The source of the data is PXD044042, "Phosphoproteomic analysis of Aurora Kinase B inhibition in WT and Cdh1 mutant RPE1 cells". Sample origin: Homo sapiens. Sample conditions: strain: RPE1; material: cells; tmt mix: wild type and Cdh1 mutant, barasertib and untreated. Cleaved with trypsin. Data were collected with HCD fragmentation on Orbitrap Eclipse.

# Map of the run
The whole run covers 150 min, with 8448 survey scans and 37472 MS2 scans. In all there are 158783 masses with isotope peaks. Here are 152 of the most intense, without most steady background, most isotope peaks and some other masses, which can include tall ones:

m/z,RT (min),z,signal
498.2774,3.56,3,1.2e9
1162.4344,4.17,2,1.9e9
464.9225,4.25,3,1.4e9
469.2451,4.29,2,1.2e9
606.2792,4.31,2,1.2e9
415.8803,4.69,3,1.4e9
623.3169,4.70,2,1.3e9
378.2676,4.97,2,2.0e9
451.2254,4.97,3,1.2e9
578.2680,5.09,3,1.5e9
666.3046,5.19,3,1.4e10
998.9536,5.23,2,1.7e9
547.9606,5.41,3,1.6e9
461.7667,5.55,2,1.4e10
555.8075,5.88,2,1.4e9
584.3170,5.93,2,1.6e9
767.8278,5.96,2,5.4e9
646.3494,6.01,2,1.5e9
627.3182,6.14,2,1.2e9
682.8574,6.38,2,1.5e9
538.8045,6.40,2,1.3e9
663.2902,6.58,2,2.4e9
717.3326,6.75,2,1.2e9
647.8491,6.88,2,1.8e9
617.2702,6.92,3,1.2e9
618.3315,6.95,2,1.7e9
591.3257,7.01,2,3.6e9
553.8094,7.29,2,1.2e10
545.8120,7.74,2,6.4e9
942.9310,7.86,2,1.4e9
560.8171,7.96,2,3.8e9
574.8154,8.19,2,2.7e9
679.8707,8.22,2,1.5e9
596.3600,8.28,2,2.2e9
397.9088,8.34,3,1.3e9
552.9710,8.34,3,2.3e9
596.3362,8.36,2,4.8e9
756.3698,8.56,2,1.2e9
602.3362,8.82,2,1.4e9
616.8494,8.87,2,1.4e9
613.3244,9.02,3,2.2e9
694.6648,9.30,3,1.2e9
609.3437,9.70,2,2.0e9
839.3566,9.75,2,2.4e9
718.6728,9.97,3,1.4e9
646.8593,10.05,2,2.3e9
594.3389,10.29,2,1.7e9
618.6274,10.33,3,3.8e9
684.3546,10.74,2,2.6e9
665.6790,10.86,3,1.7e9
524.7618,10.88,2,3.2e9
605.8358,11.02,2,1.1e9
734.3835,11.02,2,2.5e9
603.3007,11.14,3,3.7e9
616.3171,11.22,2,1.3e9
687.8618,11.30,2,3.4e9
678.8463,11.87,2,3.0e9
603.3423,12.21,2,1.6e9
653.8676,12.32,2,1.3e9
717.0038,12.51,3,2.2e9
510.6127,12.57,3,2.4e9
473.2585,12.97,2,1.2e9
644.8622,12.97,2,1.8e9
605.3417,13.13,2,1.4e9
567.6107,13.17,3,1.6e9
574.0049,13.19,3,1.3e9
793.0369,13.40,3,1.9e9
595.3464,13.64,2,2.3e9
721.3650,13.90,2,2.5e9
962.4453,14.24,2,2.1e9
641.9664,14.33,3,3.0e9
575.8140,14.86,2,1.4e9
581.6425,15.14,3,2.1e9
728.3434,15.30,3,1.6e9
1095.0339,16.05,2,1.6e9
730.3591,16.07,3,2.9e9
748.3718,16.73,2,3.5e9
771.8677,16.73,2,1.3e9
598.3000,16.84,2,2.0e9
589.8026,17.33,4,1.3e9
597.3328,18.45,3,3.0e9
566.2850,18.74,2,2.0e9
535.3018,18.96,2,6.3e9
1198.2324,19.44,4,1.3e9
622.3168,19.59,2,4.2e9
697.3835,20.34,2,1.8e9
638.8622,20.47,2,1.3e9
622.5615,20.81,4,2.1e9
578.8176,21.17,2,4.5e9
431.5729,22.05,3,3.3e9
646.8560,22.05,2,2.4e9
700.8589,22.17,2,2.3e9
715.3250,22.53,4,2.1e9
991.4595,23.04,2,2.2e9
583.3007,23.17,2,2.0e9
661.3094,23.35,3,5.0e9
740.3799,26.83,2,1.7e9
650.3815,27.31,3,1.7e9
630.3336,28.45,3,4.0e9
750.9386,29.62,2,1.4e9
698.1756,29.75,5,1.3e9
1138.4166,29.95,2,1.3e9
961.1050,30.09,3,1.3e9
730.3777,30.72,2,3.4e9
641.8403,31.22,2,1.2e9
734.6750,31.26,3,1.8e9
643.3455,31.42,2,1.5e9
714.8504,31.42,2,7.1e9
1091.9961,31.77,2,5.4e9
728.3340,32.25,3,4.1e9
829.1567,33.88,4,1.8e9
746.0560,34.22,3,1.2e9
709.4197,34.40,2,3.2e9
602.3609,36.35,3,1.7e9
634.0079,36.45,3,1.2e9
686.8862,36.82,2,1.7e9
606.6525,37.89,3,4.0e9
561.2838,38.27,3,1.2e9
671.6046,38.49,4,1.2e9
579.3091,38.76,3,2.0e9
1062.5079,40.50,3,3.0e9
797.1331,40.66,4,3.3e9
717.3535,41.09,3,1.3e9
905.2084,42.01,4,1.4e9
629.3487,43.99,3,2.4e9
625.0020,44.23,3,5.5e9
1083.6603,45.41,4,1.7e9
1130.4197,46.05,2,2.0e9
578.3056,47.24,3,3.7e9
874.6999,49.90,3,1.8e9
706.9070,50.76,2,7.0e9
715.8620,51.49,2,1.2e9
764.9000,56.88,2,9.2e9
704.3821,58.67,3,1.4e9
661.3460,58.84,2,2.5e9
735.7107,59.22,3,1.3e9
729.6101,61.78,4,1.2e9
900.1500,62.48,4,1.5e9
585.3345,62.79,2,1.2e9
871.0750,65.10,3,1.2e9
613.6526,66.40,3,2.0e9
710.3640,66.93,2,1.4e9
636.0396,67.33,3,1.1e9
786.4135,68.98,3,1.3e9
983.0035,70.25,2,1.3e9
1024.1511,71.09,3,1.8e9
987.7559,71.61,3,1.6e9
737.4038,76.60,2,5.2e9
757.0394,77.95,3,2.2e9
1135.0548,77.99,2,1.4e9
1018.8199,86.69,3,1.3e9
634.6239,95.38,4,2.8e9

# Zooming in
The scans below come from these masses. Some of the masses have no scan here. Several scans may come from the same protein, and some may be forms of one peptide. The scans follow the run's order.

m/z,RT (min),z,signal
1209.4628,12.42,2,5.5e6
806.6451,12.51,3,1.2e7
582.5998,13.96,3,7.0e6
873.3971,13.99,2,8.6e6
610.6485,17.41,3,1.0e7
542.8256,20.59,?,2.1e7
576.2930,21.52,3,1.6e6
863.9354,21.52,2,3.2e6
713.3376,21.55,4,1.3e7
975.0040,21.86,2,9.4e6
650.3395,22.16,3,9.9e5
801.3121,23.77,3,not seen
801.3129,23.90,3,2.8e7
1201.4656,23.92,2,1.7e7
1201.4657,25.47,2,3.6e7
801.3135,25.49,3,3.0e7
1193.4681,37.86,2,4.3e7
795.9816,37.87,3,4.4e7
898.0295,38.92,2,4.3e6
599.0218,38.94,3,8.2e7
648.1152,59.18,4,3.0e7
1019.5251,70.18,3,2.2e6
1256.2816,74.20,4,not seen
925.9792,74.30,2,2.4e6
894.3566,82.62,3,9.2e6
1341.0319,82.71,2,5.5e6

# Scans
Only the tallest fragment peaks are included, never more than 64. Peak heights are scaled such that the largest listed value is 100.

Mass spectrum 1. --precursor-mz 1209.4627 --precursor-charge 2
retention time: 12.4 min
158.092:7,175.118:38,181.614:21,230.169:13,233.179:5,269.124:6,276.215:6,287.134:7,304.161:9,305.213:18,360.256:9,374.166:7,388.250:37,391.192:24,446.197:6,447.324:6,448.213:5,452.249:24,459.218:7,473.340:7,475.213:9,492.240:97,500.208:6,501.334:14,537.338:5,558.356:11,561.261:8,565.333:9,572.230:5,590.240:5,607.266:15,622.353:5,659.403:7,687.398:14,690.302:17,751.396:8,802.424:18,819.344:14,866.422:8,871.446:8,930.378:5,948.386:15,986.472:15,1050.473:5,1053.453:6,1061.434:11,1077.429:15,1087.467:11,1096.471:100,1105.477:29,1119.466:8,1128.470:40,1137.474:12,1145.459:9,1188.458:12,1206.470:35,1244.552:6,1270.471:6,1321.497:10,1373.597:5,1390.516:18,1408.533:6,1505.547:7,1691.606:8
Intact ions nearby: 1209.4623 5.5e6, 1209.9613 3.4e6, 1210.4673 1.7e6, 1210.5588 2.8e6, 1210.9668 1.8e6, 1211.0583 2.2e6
Peaks accounted for:
158.092,y1-NH3
175.118,y1
287.134,y2-NH3
304.161,y2
305.213,whole tag
374.166,y3-NH3
391.192,y3
452.249,b1
475.213,y4-NH3
492.240,y4
501.334,b2-CH4SO
537.338,a2
558.356,b3-CH4SO
565.333,b2
590.240,y5-NH3
607.266,y5
622.353,b3
687.398,b4-CH4SO
690.302,y6-CH4SO
751.396,b4
802.424,b5-CH4SO
819.344,y7-CH4SO
866.422,b5
948.386,y8-CH4SO
1050.473,b7-H3PO4
1077.429,y9-CH4SO
1206.470,y10-CH4SO
1270.471,y10
1321.497,y11-CH4SO
Possible sequences:
1) [+304.2071]-M[+15.9949]LGEDS[+79.9663]DEEEEM[+15.9949]DTSER, firm

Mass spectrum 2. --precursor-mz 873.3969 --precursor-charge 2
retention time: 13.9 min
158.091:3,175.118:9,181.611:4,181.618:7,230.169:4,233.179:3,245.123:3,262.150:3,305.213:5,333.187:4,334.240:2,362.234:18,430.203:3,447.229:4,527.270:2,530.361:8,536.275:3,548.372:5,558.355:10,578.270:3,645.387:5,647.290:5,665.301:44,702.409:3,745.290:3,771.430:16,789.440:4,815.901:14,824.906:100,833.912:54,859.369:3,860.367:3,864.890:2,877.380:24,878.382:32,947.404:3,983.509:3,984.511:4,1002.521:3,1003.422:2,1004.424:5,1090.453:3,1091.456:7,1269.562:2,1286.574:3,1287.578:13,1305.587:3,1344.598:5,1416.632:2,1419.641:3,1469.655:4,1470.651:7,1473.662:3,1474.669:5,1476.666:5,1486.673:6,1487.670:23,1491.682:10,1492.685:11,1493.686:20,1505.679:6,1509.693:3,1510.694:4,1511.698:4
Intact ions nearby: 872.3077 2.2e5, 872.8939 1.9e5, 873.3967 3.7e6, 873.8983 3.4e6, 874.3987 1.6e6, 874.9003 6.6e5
Peaks accounted for:
158.091,y1-NH3
175.118,y1
245.123,y2-NH3
262.150,y2
305.213,whole tag
333.187,y3
334.240,a1
362.234,b1
430.203,y4-NH3
447.229,y4
530.361,a3
558.355,b3
578.270,y5
645.387,b4
647.290,y6-H2O
665.301,y6
702.409,b5
771.430,b6-H3PO4
859.369,y8-H2O
860.367,y8-H2O iso1
877.380,y8
983.509,b8-H3PO4
984.511,b8-H3PO4 iso1
1003.422,y10-H3PO4
1090.453,y11-H3PO4
1286.574,y13-H3PO4
Possible sequences:
1) [+304.2071]-GPVSGS[+79.9663]PDSMNASR, firm

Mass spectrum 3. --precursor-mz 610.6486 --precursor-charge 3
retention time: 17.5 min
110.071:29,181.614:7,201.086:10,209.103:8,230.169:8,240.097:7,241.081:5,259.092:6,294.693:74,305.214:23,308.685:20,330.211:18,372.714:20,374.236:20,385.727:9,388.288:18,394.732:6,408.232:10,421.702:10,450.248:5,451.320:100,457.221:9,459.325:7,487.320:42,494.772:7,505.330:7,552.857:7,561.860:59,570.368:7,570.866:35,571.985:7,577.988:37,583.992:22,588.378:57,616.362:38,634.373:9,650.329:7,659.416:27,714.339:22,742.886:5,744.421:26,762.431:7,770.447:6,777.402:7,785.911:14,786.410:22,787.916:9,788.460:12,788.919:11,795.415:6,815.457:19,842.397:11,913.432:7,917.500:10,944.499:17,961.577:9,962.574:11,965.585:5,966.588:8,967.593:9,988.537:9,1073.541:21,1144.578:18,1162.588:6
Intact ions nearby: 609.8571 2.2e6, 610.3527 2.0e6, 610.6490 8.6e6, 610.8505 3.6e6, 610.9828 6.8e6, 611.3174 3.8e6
Peaks accounted for:
110.071,imm(H)
201.086,int AE
209.103,int AH
241.081,int EE-H2O
259.092,int EE
294.693,y2++
305.214,whole tag
330.211,y3++
385.727,y4-H2O++
394.732,y4++
450.248,y5-H2O++
451.320,y1
487.320,b2-H3PO4
494.772,y6++
570.368,y2-H2O
577.988,parent-H3PO4+++
588.378,y2
616.362,b3-H3PO4
659.416,y3
714.339,b3
744.421,b4-H3PO4
770.447,y4-H2O
788.460,y4
815.457,b5-H3PO4
842.397,b4
913.432,b5
917.500,y5
944.499,b6-H3PO4
988.537,y6
1073.541,b7-H3PO4
1144.578,b8-H3PO4
Possible sequences:
1) [+304.2071]-S[+79.9663]IEQAEEAHK[+304.2071], firm

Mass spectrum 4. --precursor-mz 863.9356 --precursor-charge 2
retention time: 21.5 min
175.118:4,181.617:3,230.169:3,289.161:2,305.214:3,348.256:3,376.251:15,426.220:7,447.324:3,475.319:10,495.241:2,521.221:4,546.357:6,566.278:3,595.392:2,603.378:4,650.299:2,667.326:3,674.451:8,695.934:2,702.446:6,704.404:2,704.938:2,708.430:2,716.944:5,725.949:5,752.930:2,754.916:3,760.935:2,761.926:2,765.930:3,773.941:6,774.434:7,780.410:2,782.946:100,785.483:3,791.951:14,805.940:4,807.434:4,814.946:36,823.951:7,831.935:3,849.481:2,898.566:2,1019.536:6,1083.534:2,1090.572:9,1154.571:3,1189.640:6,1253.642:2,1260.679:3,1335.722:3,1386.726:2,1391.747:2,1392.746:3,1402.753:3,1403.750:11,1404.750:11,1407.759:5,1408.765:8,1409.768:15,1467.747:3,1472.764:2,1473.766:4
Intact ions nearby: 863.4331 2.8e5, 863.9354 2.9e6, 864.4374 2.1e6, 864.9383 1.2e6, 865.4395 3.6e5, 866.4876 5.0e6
Peaks accounted for:
175.118,y1
289.161,y2
305.214,whole tag
348.256,a1
376.251,b1
426.220,y3
447.324,a2
475.319,b2
495.241,y4-H3PO4
546.357,b3
566.278,y5-H3PO4
603.378,b4
667.326,y6-H3PO4
674.451,a5
702.446,b5
780.410,y7-H3PO4
785.483,b6-CH4SO
814.946,parent-H3PO4++
831.935,parent-CH4SO++
849.481,b6
898.566,b7-CH4SO
1083.534,y10-H3PO4
1154.571,y11-H3PO4
1253.642,y12-H3PO4
Possible sequences:
1) [+304.2071]-AVAGVM[+15.9949]ITAS[+79.9663]HNR, good

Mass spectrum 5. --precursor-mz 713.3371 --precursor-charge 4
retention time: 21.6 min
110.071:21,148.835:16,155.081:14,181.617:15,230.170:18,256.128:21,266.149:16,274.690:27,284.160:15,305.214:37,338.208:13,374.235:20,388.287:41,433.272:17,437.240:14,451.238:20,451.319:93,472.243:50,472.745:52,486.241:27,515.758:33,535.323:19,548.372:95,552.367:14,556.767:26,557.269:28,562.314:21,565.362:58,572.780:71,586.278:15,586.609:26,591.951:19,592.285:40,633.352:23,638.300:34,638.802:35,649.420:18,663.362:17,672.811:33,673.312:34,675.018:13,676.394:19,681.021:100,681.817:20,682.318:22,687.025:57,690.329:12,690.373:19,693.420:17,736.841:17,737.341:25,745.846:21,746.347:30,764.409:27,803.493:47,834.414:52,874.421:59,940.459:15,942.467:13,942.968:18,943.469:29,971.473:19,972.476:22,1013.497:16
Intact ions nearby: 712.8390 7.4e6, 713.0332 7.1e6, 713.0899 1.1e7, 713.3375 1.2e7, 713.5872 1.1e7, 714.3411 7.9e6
Peaks accounted for:
110.071,imm(H)
305.214,whole tag
451.238,b5++
451.319,y1
515.758,b6++
565.362,y2
572.780,b7++
638.300,b8++
638.802,b8++ iso1
663.362,b3
672.811,b9-H2O++
673.312,b9-H2O++ iso1
676.394,y3-NH3
681.817,b9++
682.318,b9++ iso1
693.420,y3
736.841,b10-H2O++
737.341,b10-H2O++ iso1
745.846,b10++
746.347,b10++ iso1
764.409,b4
Possible sequences:
1) [+304.2071]-ETQTHENMSQLS[+79.9663]EEEQNK[+304.2071], fair
2) [+304.2071]-ETQTHENMS[+79.9663]QLSEEEQNK[+304.2071], speculative
These differ only in where the modification sits.

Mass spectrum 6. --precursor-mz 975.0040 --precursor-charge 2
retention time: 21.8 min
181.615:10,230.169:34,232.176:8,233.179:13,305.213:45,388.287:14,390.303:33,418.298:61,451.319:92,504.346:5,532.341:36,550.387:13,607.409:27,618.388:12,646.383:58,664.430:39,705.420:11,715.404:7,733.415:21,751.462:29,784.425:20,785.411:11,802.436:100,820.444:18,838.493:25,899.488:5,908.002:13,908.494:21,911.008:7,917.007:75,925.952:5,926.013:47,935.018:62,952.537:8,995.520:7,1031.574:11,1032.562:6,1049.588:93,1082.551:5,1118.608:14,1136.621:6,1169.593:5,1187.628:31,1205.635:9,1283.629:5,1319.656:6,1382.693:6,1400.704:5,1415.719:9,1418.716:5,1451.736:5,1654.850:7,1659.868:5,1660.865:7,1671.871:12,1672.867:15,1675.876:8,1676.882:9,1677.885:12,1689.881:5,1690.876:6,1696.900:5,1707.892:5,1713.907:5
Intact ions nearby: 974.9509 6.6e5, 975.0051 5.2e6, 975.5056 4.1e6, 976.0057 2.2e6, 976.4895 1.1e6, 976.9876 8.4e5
Peaks accounted for:
305.213,whole tag
390.303,a1
418.298,b1
451.319,y1
504.346,a2
532.341,b2
550.387,y2
607.409,y3
618.388,a3
646.383,b3
664.430,y4
705.420,a4
715.404,b4-H2O
733.415,b4
751.462,y5
802.436,b5-H3PO4
838.493,y6
899.488,b6-H3PO4
926.013,parent-H3PO4++
952.537,y7
1031.574,y8-H2O
1032.562,y8-NH3
1049.588,y8
1118.608,y9-H3PO4
1205.635,y10-H3PO4
1400.704,b12-H3PO4
Possible sequences:
1) [+304.2071]-LNNSS[+79.9663]PNSSGGVK[+304.2071], firm

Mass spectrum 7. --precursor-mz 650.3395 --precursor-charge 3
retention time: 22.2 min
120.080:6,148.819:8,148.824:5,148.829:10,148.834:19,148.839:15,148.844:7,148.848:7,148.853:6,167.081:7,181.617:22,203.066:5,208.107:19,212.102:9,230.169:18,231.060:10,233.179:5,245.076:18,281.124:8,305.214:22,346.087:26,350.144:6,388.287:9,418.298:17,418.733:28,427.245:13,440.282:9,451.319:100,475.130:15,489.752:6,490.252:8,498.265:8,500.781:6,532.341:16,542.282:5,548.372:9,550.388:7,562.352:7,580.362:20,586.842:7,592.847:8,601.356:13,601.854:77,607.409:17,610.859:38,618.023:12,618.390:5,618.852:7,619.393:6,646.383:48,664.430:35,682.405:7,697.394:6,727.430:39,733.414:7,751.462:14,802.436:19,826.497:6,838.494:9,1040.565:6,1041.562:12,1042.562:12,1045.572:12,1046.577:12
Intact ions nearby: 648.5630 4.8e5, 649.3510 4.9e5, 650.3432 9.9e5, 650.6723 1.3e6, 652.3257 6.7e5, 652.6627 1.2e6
Same neutral mass as scan 6, in a different charge state and at about the same time. Shared peaks include that scan's b3, b4, y1, y2, y3, y4, y5 and y6.
Peaks accounted for:
305.214,whole tag
418.298,b1
451.319,y1
532.341,b2
550.388,y2
607.409,y3
618.390,a3
646.383,b3
664.430,y4
733.414,b4
751.462,y5
802.436,b5-H3PO4
838.494,y6
Possible sequences:
1) [+304.2071]-LNNSS[+79.9663]PNSSGGVK[+304.2071], firm

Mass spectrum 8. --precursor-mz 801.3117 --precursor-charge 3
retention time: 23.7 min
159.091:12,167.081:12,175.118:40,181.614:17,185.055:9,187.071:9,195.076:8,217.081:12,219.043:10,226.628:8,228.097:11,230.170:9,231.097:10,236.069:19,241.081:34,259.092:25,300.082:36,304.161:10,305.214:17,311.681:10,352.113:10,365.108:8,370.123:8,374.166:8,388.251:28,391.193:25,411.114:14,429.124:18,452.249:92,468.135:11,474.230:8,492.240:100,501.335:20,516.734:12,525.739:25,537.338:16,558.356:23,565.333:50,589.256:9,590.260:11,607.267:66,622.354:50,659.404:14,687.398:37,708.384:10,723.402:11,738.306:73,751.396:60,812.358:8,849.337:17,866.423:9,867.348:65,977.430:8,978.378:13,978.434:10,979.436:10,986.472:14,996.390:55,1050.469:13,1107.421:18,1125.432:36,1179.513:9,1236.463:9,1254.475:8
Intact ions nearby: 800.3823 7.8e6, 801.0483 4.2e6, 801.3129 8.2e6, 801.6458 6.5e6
Against scan 1, the neutral mass is about 16.00 Da lighter. Recurring here: scan 1's b3, b4, b5, y1, y2, y3, y4 and y5. Shifted by that mass: that scan's y10 to 1254.475.
Peaks accounted for:
175.118,y1
187.071,int GE
217.081,int DT
231.097,int EE-CO
241.081,int EE-H2O
259.092,int EE
304.161,y2
305.214,whole tag
374.166,y3-NH3
391.193,y3
452.249,b1
474.230,y4-H2O
492.240,y4
501.335,b2-CH4SO
537.338,a2
558.356,b3-CH4SO
565.333,b2
589.256,y5-H2O
607.267,y5
622.354,b3
687.398,b4-CH4SO
723.402,a4
738.306,y6
751.396,b4
849.337,y7-H2O
866.423,b5
867.348,y7
978.378,y8-H2O
996.390,y8
1050.469,b7-H3PO4
1107.421,y9-H2O
1125.432,y9
1179.513,b8-H3PO4
1236.463,y10-H2O
1254.475,y10
Possible sequences:
1) [+304.2071]-M[+15.9949]LGEDS[+79.9663]DEEEEMDTSER, firm

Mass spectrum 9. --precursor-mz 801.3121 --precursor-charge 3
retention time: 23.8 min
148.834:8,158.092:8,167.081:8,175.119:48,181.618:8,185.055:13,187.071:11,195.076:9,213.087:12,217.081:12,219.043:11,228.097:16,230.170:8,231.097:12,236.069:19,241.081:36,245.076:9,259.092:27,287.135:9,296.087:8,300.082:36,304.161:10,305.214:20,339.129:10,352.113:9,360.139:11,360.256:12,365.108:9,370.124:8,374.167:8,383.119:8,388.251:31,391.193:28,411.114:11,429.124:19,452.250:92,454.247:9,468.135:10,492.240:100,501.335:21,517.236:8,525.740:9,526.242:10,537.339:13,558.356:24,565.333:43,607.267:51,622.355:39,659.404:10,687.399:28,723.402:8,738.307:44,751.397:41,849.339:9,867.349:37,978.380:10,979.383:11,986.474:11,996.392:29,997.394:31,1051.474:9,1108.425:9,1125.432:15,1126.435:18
Same precursor as scan 8 and at about the same time. Shared peaks include that scan's y2, y3, y4, y5, y6, y7, y8 and y9.
Peaks accounted for:
158.092,y1-NH3
175.119,y1
187.071,int GE
217.081,int DT
231.097,int EE-CO
241.081,int EE-H2O
245.076,int ED
259.092,int EE
287.135,y2-NH3
304.161,y2
305.214,whole tag
374.167,y3-NH3
391.193,y3
452.250,b1
492.240,y4
501.335,b2-CH4SO
537.339,a2
558.356,b3-CH4SO
565.333,b2
607.267,y5
622.355,b3
687.399,b4-CH4SO
723.402,a4
738.307,y6
751.397,b4
849.339,y7-H2O
867.349,y7
978.380,y8-H2O
979.383,y8-H2O iso1
996.392,y8
997.394,y8 iso1
1125.432,y9
1126.435,y9 iso1
Possible sequences:
1) [+304.2071]-M[+15.9949]LGEDS[+79.9663]DEEEEMDTSER, firm

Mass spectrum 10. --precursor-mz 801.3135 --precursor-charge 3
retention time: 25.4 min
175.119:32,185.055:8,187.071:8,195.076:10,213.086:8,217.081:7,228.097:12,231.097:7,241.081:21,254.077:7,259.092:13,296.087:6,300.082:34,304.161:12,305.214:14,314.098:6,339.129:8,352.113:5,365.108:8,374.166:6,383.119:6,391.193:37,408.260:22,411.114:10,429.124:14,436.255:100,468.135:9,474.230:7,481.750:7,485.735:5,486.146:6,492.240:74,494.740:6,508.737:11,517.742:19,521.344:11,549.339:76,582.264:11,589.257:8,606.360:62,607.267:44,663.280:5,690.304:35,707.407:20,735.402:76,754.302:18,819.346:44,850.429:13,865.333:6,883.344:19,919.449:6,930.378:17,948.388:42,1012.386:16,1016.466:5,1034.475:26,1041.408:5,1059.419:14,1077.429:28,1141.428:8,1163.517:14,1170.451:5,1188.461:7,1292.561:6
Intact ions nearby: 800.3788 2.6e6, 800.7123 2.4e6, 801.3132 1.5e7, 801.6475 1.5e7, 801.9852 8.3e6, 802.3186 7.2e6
Same precursor as scan 9, but 2 min later. A modification may sit on another residue here, which would move the fragments between the two sites. The peaks in common include scan 9's y1, y2, y3, y4 and y5.
Peaks accounted for:
175.119,y1
187.071,int GE
217.081,int DT
231.097,int EE-CO
241.081,int EE-H2O
259.092,int EE
304.161,y2
305.214,whole tag
374.166,y3-NH3
391.193,y3
408.260,a1
436.255,b1
474.230,y4-H2O
492.240,y4
521.344,a2
549.339,b2
589.257,y5-H2O
606.360,b3
607.267,y5
690.304,y6-CH4SO
707.407,a4
735.402,b4
754.302,y6
819.346,y7-CH4SO
850.429,b5
865.333,y7-H2O
883.344,y7
919.449,b6-H3PO4
948.388,y8-CH4SO
1012.386,y8
1034.475,b7-H3PO4
1077.429,y9-CH4SO
1141.428,y9
1163.517,b8-H3PO4
1292.561,b9-H3PO4
Possible sequences:
1) [+304.2071]-MLGEDS[+79.9663]DEEEEM[+15.9949]DTSER, firm

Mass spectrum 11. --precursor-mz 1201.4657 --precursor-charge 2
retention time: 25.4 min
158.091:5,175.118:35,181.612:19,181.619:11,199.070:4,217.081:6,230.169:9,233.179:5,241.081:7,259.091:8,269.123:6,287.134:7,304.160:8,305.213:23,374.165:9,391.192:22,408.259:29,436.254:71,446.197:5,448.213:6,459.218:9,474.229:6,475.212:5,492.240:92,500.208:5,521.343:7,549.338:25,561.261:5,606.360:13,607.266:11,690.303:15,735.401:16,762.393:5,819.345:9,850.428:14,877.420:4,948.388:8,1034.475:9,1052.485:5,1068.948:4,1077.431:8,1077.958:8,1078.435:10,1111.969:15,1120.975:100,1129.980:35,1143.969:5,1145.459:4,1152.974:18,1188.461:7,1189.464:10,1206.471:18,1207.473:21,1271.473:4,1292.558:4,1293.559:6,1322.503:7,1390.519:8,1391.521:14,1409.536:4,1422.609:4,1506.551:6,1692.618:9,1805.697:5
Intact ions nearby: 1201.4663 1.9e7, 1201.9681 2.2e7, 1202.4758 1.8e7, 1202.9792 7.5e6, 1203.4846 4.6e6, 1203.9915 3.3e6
Same neutral mass as scan 10, at another charge and at about the same time. Shared peaks include that scan's b3, b4, b5, y1, y2, y3, y4 and y5.
Peaks accounted for:
158.091,y1-NH3
175.118,y1
199.070,int DT-H2O
217.081,int DT
241.081,int EE-H2O
259.091,int EE
287.134,y2-NH3
304.160,y2
305.213,whole tag
374.165,y3-NH3
391.192,y3
408.259,a1
436.254,b1
474.229,y4-H2O
475.212,y4-NH3
492.240,y4
521.343,a2
549.338,b2
606.360,b3
607.266,y5
690.303,y6-CH4SO
735.401,b4
819.345,y7-CH4SO
850.428,b5
948.388,y8-CH4SO
1034.475,b7-H3PO4
1077.431,y9-CH4SO
1078.435,y9-CH4SO iso1
1206.471,y10-CH4SO
1207.473,y10-CH4SO iso1
1292.558,b9-H3PO4
1293.559,b9-H3PO4 iso1
Possible sequences:
1) [+304.2071]-MLGEDS[+79.9663]DEEEEM[+15.9949]DTSER, firm

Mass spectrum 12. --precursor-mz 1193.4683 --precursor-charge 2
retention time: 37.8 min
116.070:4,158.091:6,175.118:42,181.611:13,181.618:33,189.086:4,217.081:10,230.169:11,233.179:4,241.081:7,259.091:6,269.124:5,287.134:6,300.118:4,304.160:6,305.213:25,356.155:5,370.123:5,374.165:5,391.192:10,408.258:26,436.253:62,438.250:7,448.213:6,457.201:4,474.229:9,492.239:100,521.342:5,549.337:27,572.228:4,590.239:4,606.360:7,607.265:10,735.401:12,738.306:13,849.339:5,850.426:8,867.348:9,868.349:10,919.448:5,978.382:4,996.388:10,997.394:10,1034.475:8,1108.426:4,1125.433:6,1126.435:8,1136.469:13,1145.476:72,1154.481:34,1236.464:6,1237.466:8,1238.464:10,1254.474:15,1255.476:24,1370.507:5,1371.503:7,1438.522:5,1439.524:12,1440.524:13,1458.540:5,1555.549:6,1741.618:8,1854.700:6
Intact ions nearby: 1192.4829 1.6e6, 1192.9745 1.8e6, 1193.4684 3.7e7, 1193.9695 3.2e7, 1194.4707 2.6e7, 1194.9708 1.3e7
Against scan 8, the neutral mass is about 15.99 Da lighter. The peaks in common include that scan's y3, y4, y5, y6, y7, y8, y9 and y10. Shifted by that mass: scan 8's b1 to 436.253, b2 to 549.337, b3 to 606.360, b4 to 735.401, b5 to 850.426.
Peaks accounted for:
158.091,y1-NH3
175.118,y1
189.086,int TS
217.081,int DT
241.081,int EE-H2O
259.091,int EE
287.134,y2-NH3
304.160,y2
305.213,whole tag
374.165,y3-NH3
391.192,y3
408.258,a1
436.253,b1
474.229,y4-H2O
492.239,y4
521.342,a2
549.337,b2
590.239,y5-NH3
606.360,b3
607.265,y5
735.401,b4
738.306,y6
849.339,y7-H2O
850.426,b5
867.348,y7
919.448,b6-H3PO4
978.382,y8-H2O
996.388,y8
997.394,y8 iso1
1034.475,b7-H3PO4
1125.433,y9
1126.435,y9 iso1
1236.464,y10-H2O
1237.466,y10-H2O iso1
1238.464,y10-H2O iso2
1254.474,y10
1438.522,y12-H3PO4
Possible sequences:
1) [+304.2071]-MLGEDS[+79.9663]DEEEEMDTSER, firm

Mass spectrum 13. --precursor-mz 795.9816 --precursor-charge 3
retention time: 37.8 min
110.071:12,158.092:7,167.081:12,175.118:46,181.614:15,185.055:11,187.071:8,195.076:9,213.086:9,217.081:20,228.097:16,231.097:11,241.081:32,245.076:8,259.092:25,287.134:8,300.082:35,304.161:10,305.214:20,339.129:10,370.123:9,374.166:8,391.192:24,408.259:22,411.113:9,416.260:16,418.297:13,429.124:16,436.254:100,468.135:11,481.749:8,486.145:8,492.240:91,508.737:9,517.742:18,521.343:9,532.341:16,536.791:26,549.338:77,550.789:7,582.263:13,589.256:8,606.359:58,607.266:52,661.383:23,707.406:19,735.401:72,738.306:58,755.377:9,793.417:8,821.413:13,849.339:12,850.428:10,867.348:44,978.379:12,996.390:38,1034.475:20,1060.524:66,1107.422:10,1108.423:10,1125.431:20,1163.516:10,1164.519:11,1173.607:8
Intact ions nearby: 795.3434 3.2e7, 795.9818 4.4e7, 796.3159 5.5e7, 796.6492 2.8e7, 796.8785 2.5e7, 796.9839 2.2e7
The same neutral mass as scan 12, in a different charge state and at about the same time. Recurring here: scan 12's y2, y3, y4, y5, y6, y7, y8 and y9.
Peaks accounted for:
158.092,y1-NH3
175.118,y1
187.071,int GE
217.081,int DT
231.097,int EE-CO
241.081,int EE-H2O
245.076,int ED
259.092,int EE
287.134,y2-NH3
304.161,y2
305.214,whole tag
374.166,y3-NH3
391.192,y3
408.259,a1
436.254,b1
492.240,y4
521.343,a2
549.338,b2
589.256,y5-H2O
606.359,b3
607.266,y5
707.406,a4
735.401,b4
738.306,y6
849.339,y7-H2O
850.428,b5
867.348,y7
978.379,y8-H2O
996.390,y8
1034.475,b7-H3PO4
1107.422,y9-H2O
1108.423,y9-H2O iso1
1125.431,y9
1163.516,b8-H3PO4
1164.519,b8-H3PO4 iso1
Possible sequences:
1) [+304.2071]-MLGEDS[+79.9663]DEEEEMDTSER, firm

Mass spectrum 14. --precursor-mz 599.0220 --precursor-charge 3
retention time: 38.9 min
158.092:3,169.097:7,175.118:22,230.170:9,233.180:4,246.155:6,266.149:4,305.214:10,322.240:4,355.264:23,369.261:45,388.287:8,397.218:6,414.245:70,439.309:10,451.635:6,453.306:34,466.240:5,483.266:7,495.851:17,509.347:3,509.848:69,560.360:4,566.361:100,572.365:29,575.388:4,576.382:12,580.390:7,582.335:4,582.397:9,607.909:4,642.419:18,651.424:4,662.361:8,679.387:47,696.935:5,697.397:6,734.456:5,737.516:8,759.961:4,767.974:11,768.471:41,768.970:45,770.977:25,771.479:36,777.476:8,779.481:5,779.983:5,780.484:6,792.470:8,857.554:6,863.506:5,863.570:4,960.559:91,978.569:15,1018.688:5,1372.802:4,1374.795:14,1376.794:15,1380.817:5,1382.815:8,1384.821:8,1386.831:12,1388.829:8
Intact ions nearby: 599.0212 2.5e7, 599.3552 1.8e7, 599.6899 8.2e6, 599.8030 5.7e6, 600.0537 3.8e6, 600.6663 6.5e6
Peaks accounted for:
158.092,y1-NH3
169.097,int PA
175.118,y1
246.155,y2
305.214,whole tag
369.261,b1++
397.218,y4-NH3
414.245,y4
453.306,b3++
483.266,y5-H3PO4
509.848,b4++
566.361,parent-H3PO4+++
582.335,y6-H3PO4
607.909,b6++
642.419,b7-H3PO4++
679.387,y7-H3PO4
737.516,b1
792.470,y8-H3PO4
863.506,y9-H3PO4
960.559,y10-H3PO4
1018.688,b4
Possible sequences:
1) [+304.2071]-K[+304.2071]PALPVS[+79.9663]PAAR, firm

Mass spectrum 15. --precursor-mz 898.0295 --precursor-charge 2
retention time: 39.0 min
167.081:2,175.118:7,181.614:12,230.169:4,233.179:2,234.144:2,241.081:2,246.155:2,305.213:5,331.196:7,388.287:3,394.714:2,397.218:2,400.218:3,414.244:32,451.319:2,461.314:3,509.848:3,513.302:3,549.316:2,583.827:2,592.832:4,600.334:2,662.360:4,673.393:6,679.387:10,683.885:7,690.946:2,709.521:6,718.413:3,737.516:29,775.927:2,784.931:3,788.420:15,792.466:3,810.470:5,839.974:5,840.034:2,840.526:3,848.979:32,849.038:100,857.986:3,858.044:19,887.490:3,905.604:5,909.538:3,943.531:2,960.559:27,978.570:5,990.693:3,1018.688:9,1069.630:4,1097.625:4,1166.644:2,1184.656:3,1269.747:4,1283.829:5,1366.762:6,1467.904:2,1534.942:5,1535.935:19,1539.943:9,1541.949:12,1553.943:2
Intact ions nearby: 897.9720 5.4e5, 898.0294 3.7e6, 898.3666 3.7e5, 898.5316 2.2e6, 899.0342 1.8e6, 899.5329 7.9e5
Same neutral mass as scan 14, at another charge and at about the same time. Shared peaks include scan 14's b1, b4, y1, y2 and y4.
Peaks accounted for:
175.118,y1
246.155,y2
305.213,whole tag
397.218,y4-NH3
414.244,y4
679.387,y7-H3PO4
690.946,b8-H3PO4++
709.521,a1
737.516,b1
792.466,y8-H3PO4
849.038,parent-H3PO4++
905.604,b3
960.559,y10-H3PO4
990.693,a4
1018.688,b4
1283.829,b7-H3PO4
Possible sequences:
1) [+304.2071]-K[+304.2071]PALPVS[+79.9663]PAAR, firm

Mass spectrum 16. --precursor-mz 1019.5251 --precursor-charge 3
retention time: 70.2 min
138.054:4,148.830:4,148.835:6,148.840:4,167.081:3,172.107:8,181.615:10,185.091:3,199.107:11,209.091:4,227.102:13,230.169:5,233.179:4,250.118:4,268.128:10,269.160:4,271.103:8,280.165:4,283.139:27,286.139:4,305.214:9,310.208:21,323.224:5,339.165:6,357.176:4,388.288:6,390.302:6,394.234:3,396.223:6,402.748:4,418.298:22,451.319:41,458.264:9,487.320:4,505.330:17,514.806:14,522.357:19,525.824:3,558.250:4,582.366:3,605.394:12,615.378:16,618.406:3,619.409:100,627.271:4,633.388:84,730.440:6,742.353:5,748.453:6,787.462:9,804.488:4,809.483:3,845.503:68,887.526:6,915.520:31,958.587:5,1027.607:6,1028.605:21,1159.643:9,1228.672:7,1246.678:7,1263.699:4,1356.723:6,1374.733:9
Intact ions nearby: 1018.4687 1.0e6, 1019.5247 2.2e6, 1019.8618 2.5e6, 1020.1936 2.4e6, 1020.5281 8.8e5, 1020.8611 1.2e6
Peaks accounted for:
167.081,int PS-H2O
185.091,int PS
199.107,int PE-CO
209.091,int PE-H2O
227.102,int PE
268.128,int PST-H2O
283.139,int QPG
286.139,int PST
305.214,whole tag
310.208,y3++
357.176,int PSTA
390.302,a1
396.223,int PGQL
418.298,b1
451.319,y1
487.320,b2-H2O
505.330,b2
522.357,y2
558.250,int PSTASN
605.394,a3
615.378,b3-H2O
619.409,y3
633.388,b3
730.440,b4
748.453,y4
787.462,b5
845.503,y5
887.526,a6
915.520,b6
958.587,y6
1027.607,y7-H3PO4
1028.605,b7
1159.643,b8
1228.672,b9-H2O
1246.678,b9
1356.723,b10-H2O
1374.733,b10
Possible sequences:
1) [+304.2071]-LSQPGQLMSQPSTASNS[+79.9663]LPEPAK[+304.2071], firm

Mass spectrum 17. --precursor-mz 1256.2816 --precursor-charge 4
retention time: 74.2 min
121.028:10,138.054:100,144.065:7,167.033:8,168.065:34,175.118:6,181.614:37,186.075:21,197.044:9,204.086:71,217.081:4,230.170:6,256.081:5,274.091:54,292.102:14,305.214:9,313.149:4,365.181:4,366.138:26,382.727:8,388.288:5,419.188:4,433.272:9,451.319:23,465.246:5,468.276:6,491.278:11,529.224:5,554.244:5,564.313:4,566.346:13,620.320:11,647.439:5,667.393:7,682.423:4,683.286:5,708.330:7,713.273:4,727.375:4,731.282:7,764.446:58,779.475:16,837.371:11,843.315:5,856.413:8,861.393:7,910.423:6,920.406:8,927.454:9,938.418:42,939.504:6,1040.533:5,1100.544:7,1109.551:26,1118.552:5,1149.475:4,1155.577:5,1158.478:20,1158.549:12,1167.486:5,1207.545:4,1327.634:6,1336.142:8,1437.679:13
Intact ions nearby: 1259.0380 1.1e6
Peaks accounted for:
138.054,HexNAc fragment
144.065,HexNAc fragment
168.065,HexNAc-2H2O
175.118,y1
186.075,HexNAc-H2O
204.086,HexNAc
217.081,int SE
305.214,whole tag
366.138,HexHexNAc
465.246,b1
564.313,b2
682.423,y6
727.375,b3
779.475,y7
856.413,b4
927.454,b5
939.504,y8
1040.533,b6
1155.577,y10
1336.142,Y0++
1437.679,Y1++
Possible sequences:
1) [+304.2071]-C[+57.0215]VYEALC[+57.0215]NTTSEC[+57.0215]PPPVITR, glycosylated (about 2351 Da of glycan, composition uncertain), good

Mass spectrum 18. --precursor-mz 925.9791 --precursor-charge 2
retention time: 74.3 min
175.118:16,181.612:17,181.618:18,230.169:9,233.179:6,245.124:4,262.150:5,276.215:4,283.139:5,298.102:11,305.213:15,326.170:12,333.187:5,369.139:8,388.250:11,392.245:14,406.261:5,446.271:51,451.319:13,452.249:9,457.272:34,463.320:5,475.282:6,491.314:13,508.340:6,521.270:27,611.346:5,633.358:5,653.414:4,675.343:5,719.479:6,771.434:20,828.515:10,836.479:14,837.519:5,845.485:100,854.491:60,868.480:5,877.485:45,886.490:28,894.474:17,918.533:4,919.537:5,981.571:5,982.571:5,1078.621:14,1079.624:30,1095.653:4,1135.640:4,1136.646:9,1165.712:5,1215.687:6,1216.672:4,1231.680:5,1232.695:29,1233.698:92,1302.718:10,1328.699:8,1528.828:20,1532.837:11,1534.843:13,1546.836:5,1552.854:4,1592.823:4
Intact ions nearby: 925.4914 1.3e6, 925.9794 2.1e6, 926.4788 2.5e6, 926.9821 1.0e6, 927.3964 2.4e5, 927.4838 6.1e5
Peaks accounted for:
175.118,y1
245.124,y2-NH3
262.150,y2
305.213,whole tag
326.170,int PLD
333.187,y3
446.271,y4
452.249,b1
521.270,b2-H3PO4
633.358,int PPIPLD
675.343,b4-H3PO4
771.434,y7
981.571,y9
982.571,y9 iso1
1078.621,y10
1135.640,y11
1232.695,y12
Possible sequences:
1) [+304.2071]-M[+15.9949]S[+79.9663]PGPPIPLDIASR, firm

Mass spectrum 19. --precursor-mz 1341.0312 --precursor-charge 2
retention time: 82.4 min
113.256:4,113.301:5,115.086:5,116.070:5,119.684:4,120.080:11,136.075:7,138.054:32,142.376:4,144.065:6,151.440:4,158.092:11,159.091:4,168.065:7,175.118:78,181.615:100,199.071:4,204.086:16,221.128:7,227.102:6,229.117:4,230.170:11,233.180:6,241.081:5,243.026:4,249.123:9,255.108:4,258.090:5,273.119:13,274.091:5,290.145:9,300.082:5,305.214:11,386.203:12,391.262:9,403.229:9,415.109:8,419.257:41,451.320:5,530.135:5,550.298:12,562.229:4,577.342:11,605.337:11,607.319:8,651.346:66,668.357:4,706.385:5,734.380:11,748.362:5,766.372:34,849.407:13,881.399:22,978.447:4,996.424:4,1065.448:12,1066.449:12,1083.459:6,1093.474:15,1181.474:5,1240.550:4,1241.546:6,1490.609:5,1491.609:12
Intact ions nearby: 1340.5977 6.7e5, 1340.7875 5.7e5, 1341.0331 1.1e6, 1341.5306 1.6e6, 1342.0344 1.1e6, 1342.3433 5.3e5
Peaks accounted for:
120.080,imm(F)
136.075,imm(Y)
158.092,y1-NH3
159.091,imm(W)
175.118,y1
221.128,int TF-CO
229.117,int LD
249.123,int TF
273.119,y2-NH3
290.145,y2
305.214,whole tag
386.203,y3-NH3
391.262,a1
403.229,y3
419.257,b1
550.298,y4
577.342,a2
605.337,b2
651.346,y5
706.385,a3
734.380,b3
748.362,y6-H2O
766.372,y6
849.407,b4
881.399,y7
978.447,b5
996.424,y8
1065.448,y9-H3PO4
1066.449,y9-H3PO4 iso1
1093.474,b6
1240.550,b7
1241.546,b7 iso1
1490.609,y12-H3PO4
Possible sequences:
1) [+304.2071]-NWEDEDFYDS[+79.9663]DDDTFLDR, good
2) [+304.2071]-NWEDEDFY[+79.9663]DSDDDTFLDR, speculative
These differ only in where the modification sits.

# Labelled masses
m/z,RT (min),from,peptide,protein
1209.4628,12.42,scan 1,[+304.2071]-M[+15.9949]LGEDS[+79.9663]DEEEEM[+15.9949]DTSER,SLC4A1AP
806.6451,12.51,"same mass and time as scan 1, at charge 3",[+304.2071]-M[+15.9949]LGEDS[+79.9663]DEEEEM[+15.9949]DTSER,SLC4A1AP
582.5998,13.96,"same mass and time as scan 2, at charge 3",[+304.2071]-GPVSGS[+79.9663]PDSMNASR,IKBKB
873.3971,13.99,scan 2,[+304.2071]-GPVSGS[+79.9663]PDSMNASR,IKBKB
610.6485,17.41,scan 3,[+304.2071]-S[+79.9663]IEQAEEAHK[+304.2071],HIVEP2
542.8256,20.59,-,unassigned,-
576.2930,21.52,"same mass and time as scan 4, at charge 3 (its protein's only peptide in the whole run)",[+304.2071]-AVAGVM[+15.9949]ITAS[+79.9663]HNR,PGM2L1 (rests on one peptide)
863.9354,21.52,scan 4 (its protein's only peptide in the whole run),[+304.2071]-AVAGVM[+15.9949]ITAS[+79.9663]HNR,PGM2L1 (rests on one peptide)
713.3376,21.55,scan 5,[+304.2071]-ETQTHENMSQLS[+79.9663]EEEQNK[+304.2071] (site uncertain),SLC4A1AP
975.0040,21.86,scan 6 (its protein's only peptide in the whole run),[+304.2071]-LNNSS[+79.9663]PNSSGGVK[+304.2071],ELL2 (rests on one peptide)
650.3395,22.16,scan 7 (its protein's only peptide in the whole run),[+304.2071]-LNNSS[+79.9663]PNSSGGVK[+304.2071],ELL2 (rests on one peptide)
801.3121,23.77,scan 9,[+304.2071]-M[+15.9949]LGEDS[+79.9663]DEEEEMDTSER,SLC4A1AP
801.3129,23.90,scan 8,[+304.2071]-M[+15.9949]LGEDS[+79.9663]DEEEEMDTSER,SLC4A1AP
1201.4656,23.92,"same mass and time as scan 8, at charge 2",[+304.2071]-M[+15.9949]LGEDS[+79.9663]DEEEEMDTSER,SLC4A1AP
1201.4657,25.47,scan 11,[+304.2071]-MLGEDS[+79.9663]DEEEEM[+15.9949]DTSER,SLC4A1AP
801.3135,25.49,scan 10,[+304.2071]-MLGEDS[+79.9663]DEEEEM[+15.9949]DTSER,SLC4A1AP
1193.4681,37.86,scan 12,[+304.2071]-MLGEDS[+79.9663]DEEEEMDTSER,SLC4A1AP
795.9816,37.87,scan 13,[+304.2071]-MLGEDS[+79.9663]DEEEEMDTSER,SLC4A1AP
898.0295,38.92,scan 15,[+304.2071]-K[+304.2071]PALPVS[+79.9663]PAAR,SLC4A1AP
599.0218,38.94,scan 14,[+304.2071]-K[+304.2071]PALPVS[+79.9663]PAAR,SLC4A1AP
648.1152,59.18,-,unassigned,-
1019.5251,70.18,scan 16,[+304.2071]-LSQPGQLMSQPSTASNS[+79.9663]LPEPAK[+304.2071],IKBKB
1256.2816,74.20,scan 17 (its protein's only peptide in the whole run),[+304.2071]-C[+57.0215]VYEALC[+57.0215]NTTSEC[+57.0215]PPPVITR plus an N-glycan near 2351 Da; its composition is open,PLXNB2 (rests on one peptide)
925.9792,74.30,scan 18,[+304.2071]-M[+15.9949]S[+79.9663]PGPPIPLDIASR,HIVEP2
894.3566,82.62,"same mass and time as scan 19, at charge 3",[+304.2071]-NWEDEDFYDS[+79.9663]DDDTFLDR (site uncertain),SLC4A1AP
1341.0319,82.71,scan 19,[+304.2071]-NWEDEDFYDS[+79.9663]DDDTFLDR (site uncertain),SLC4A1AP

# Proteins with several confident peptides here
- Scans 1, 5, 8, 9, 10, 11, 12, 13, 14, 15 and 19: 4 peptides of Kanadaptin (SLC4A1AP, Q9BWU0). These scans cover residues 22-32, 253-269, 403-420 and 647-664 of its 742 residues.
- Scans 2 and 16: 2 peptides of Inhibitor of nuclear factor kappa-B kinase subunit beta (IKBKB, O14920). These scans cover residues 667-703 of its 756 residues.
- Scans 3 and 18: 2 peptides of Transcription factor HIVEP2 (HIVEP2, P31629). These scans cover residues 169-178 and 295-308 of its 2446 residues.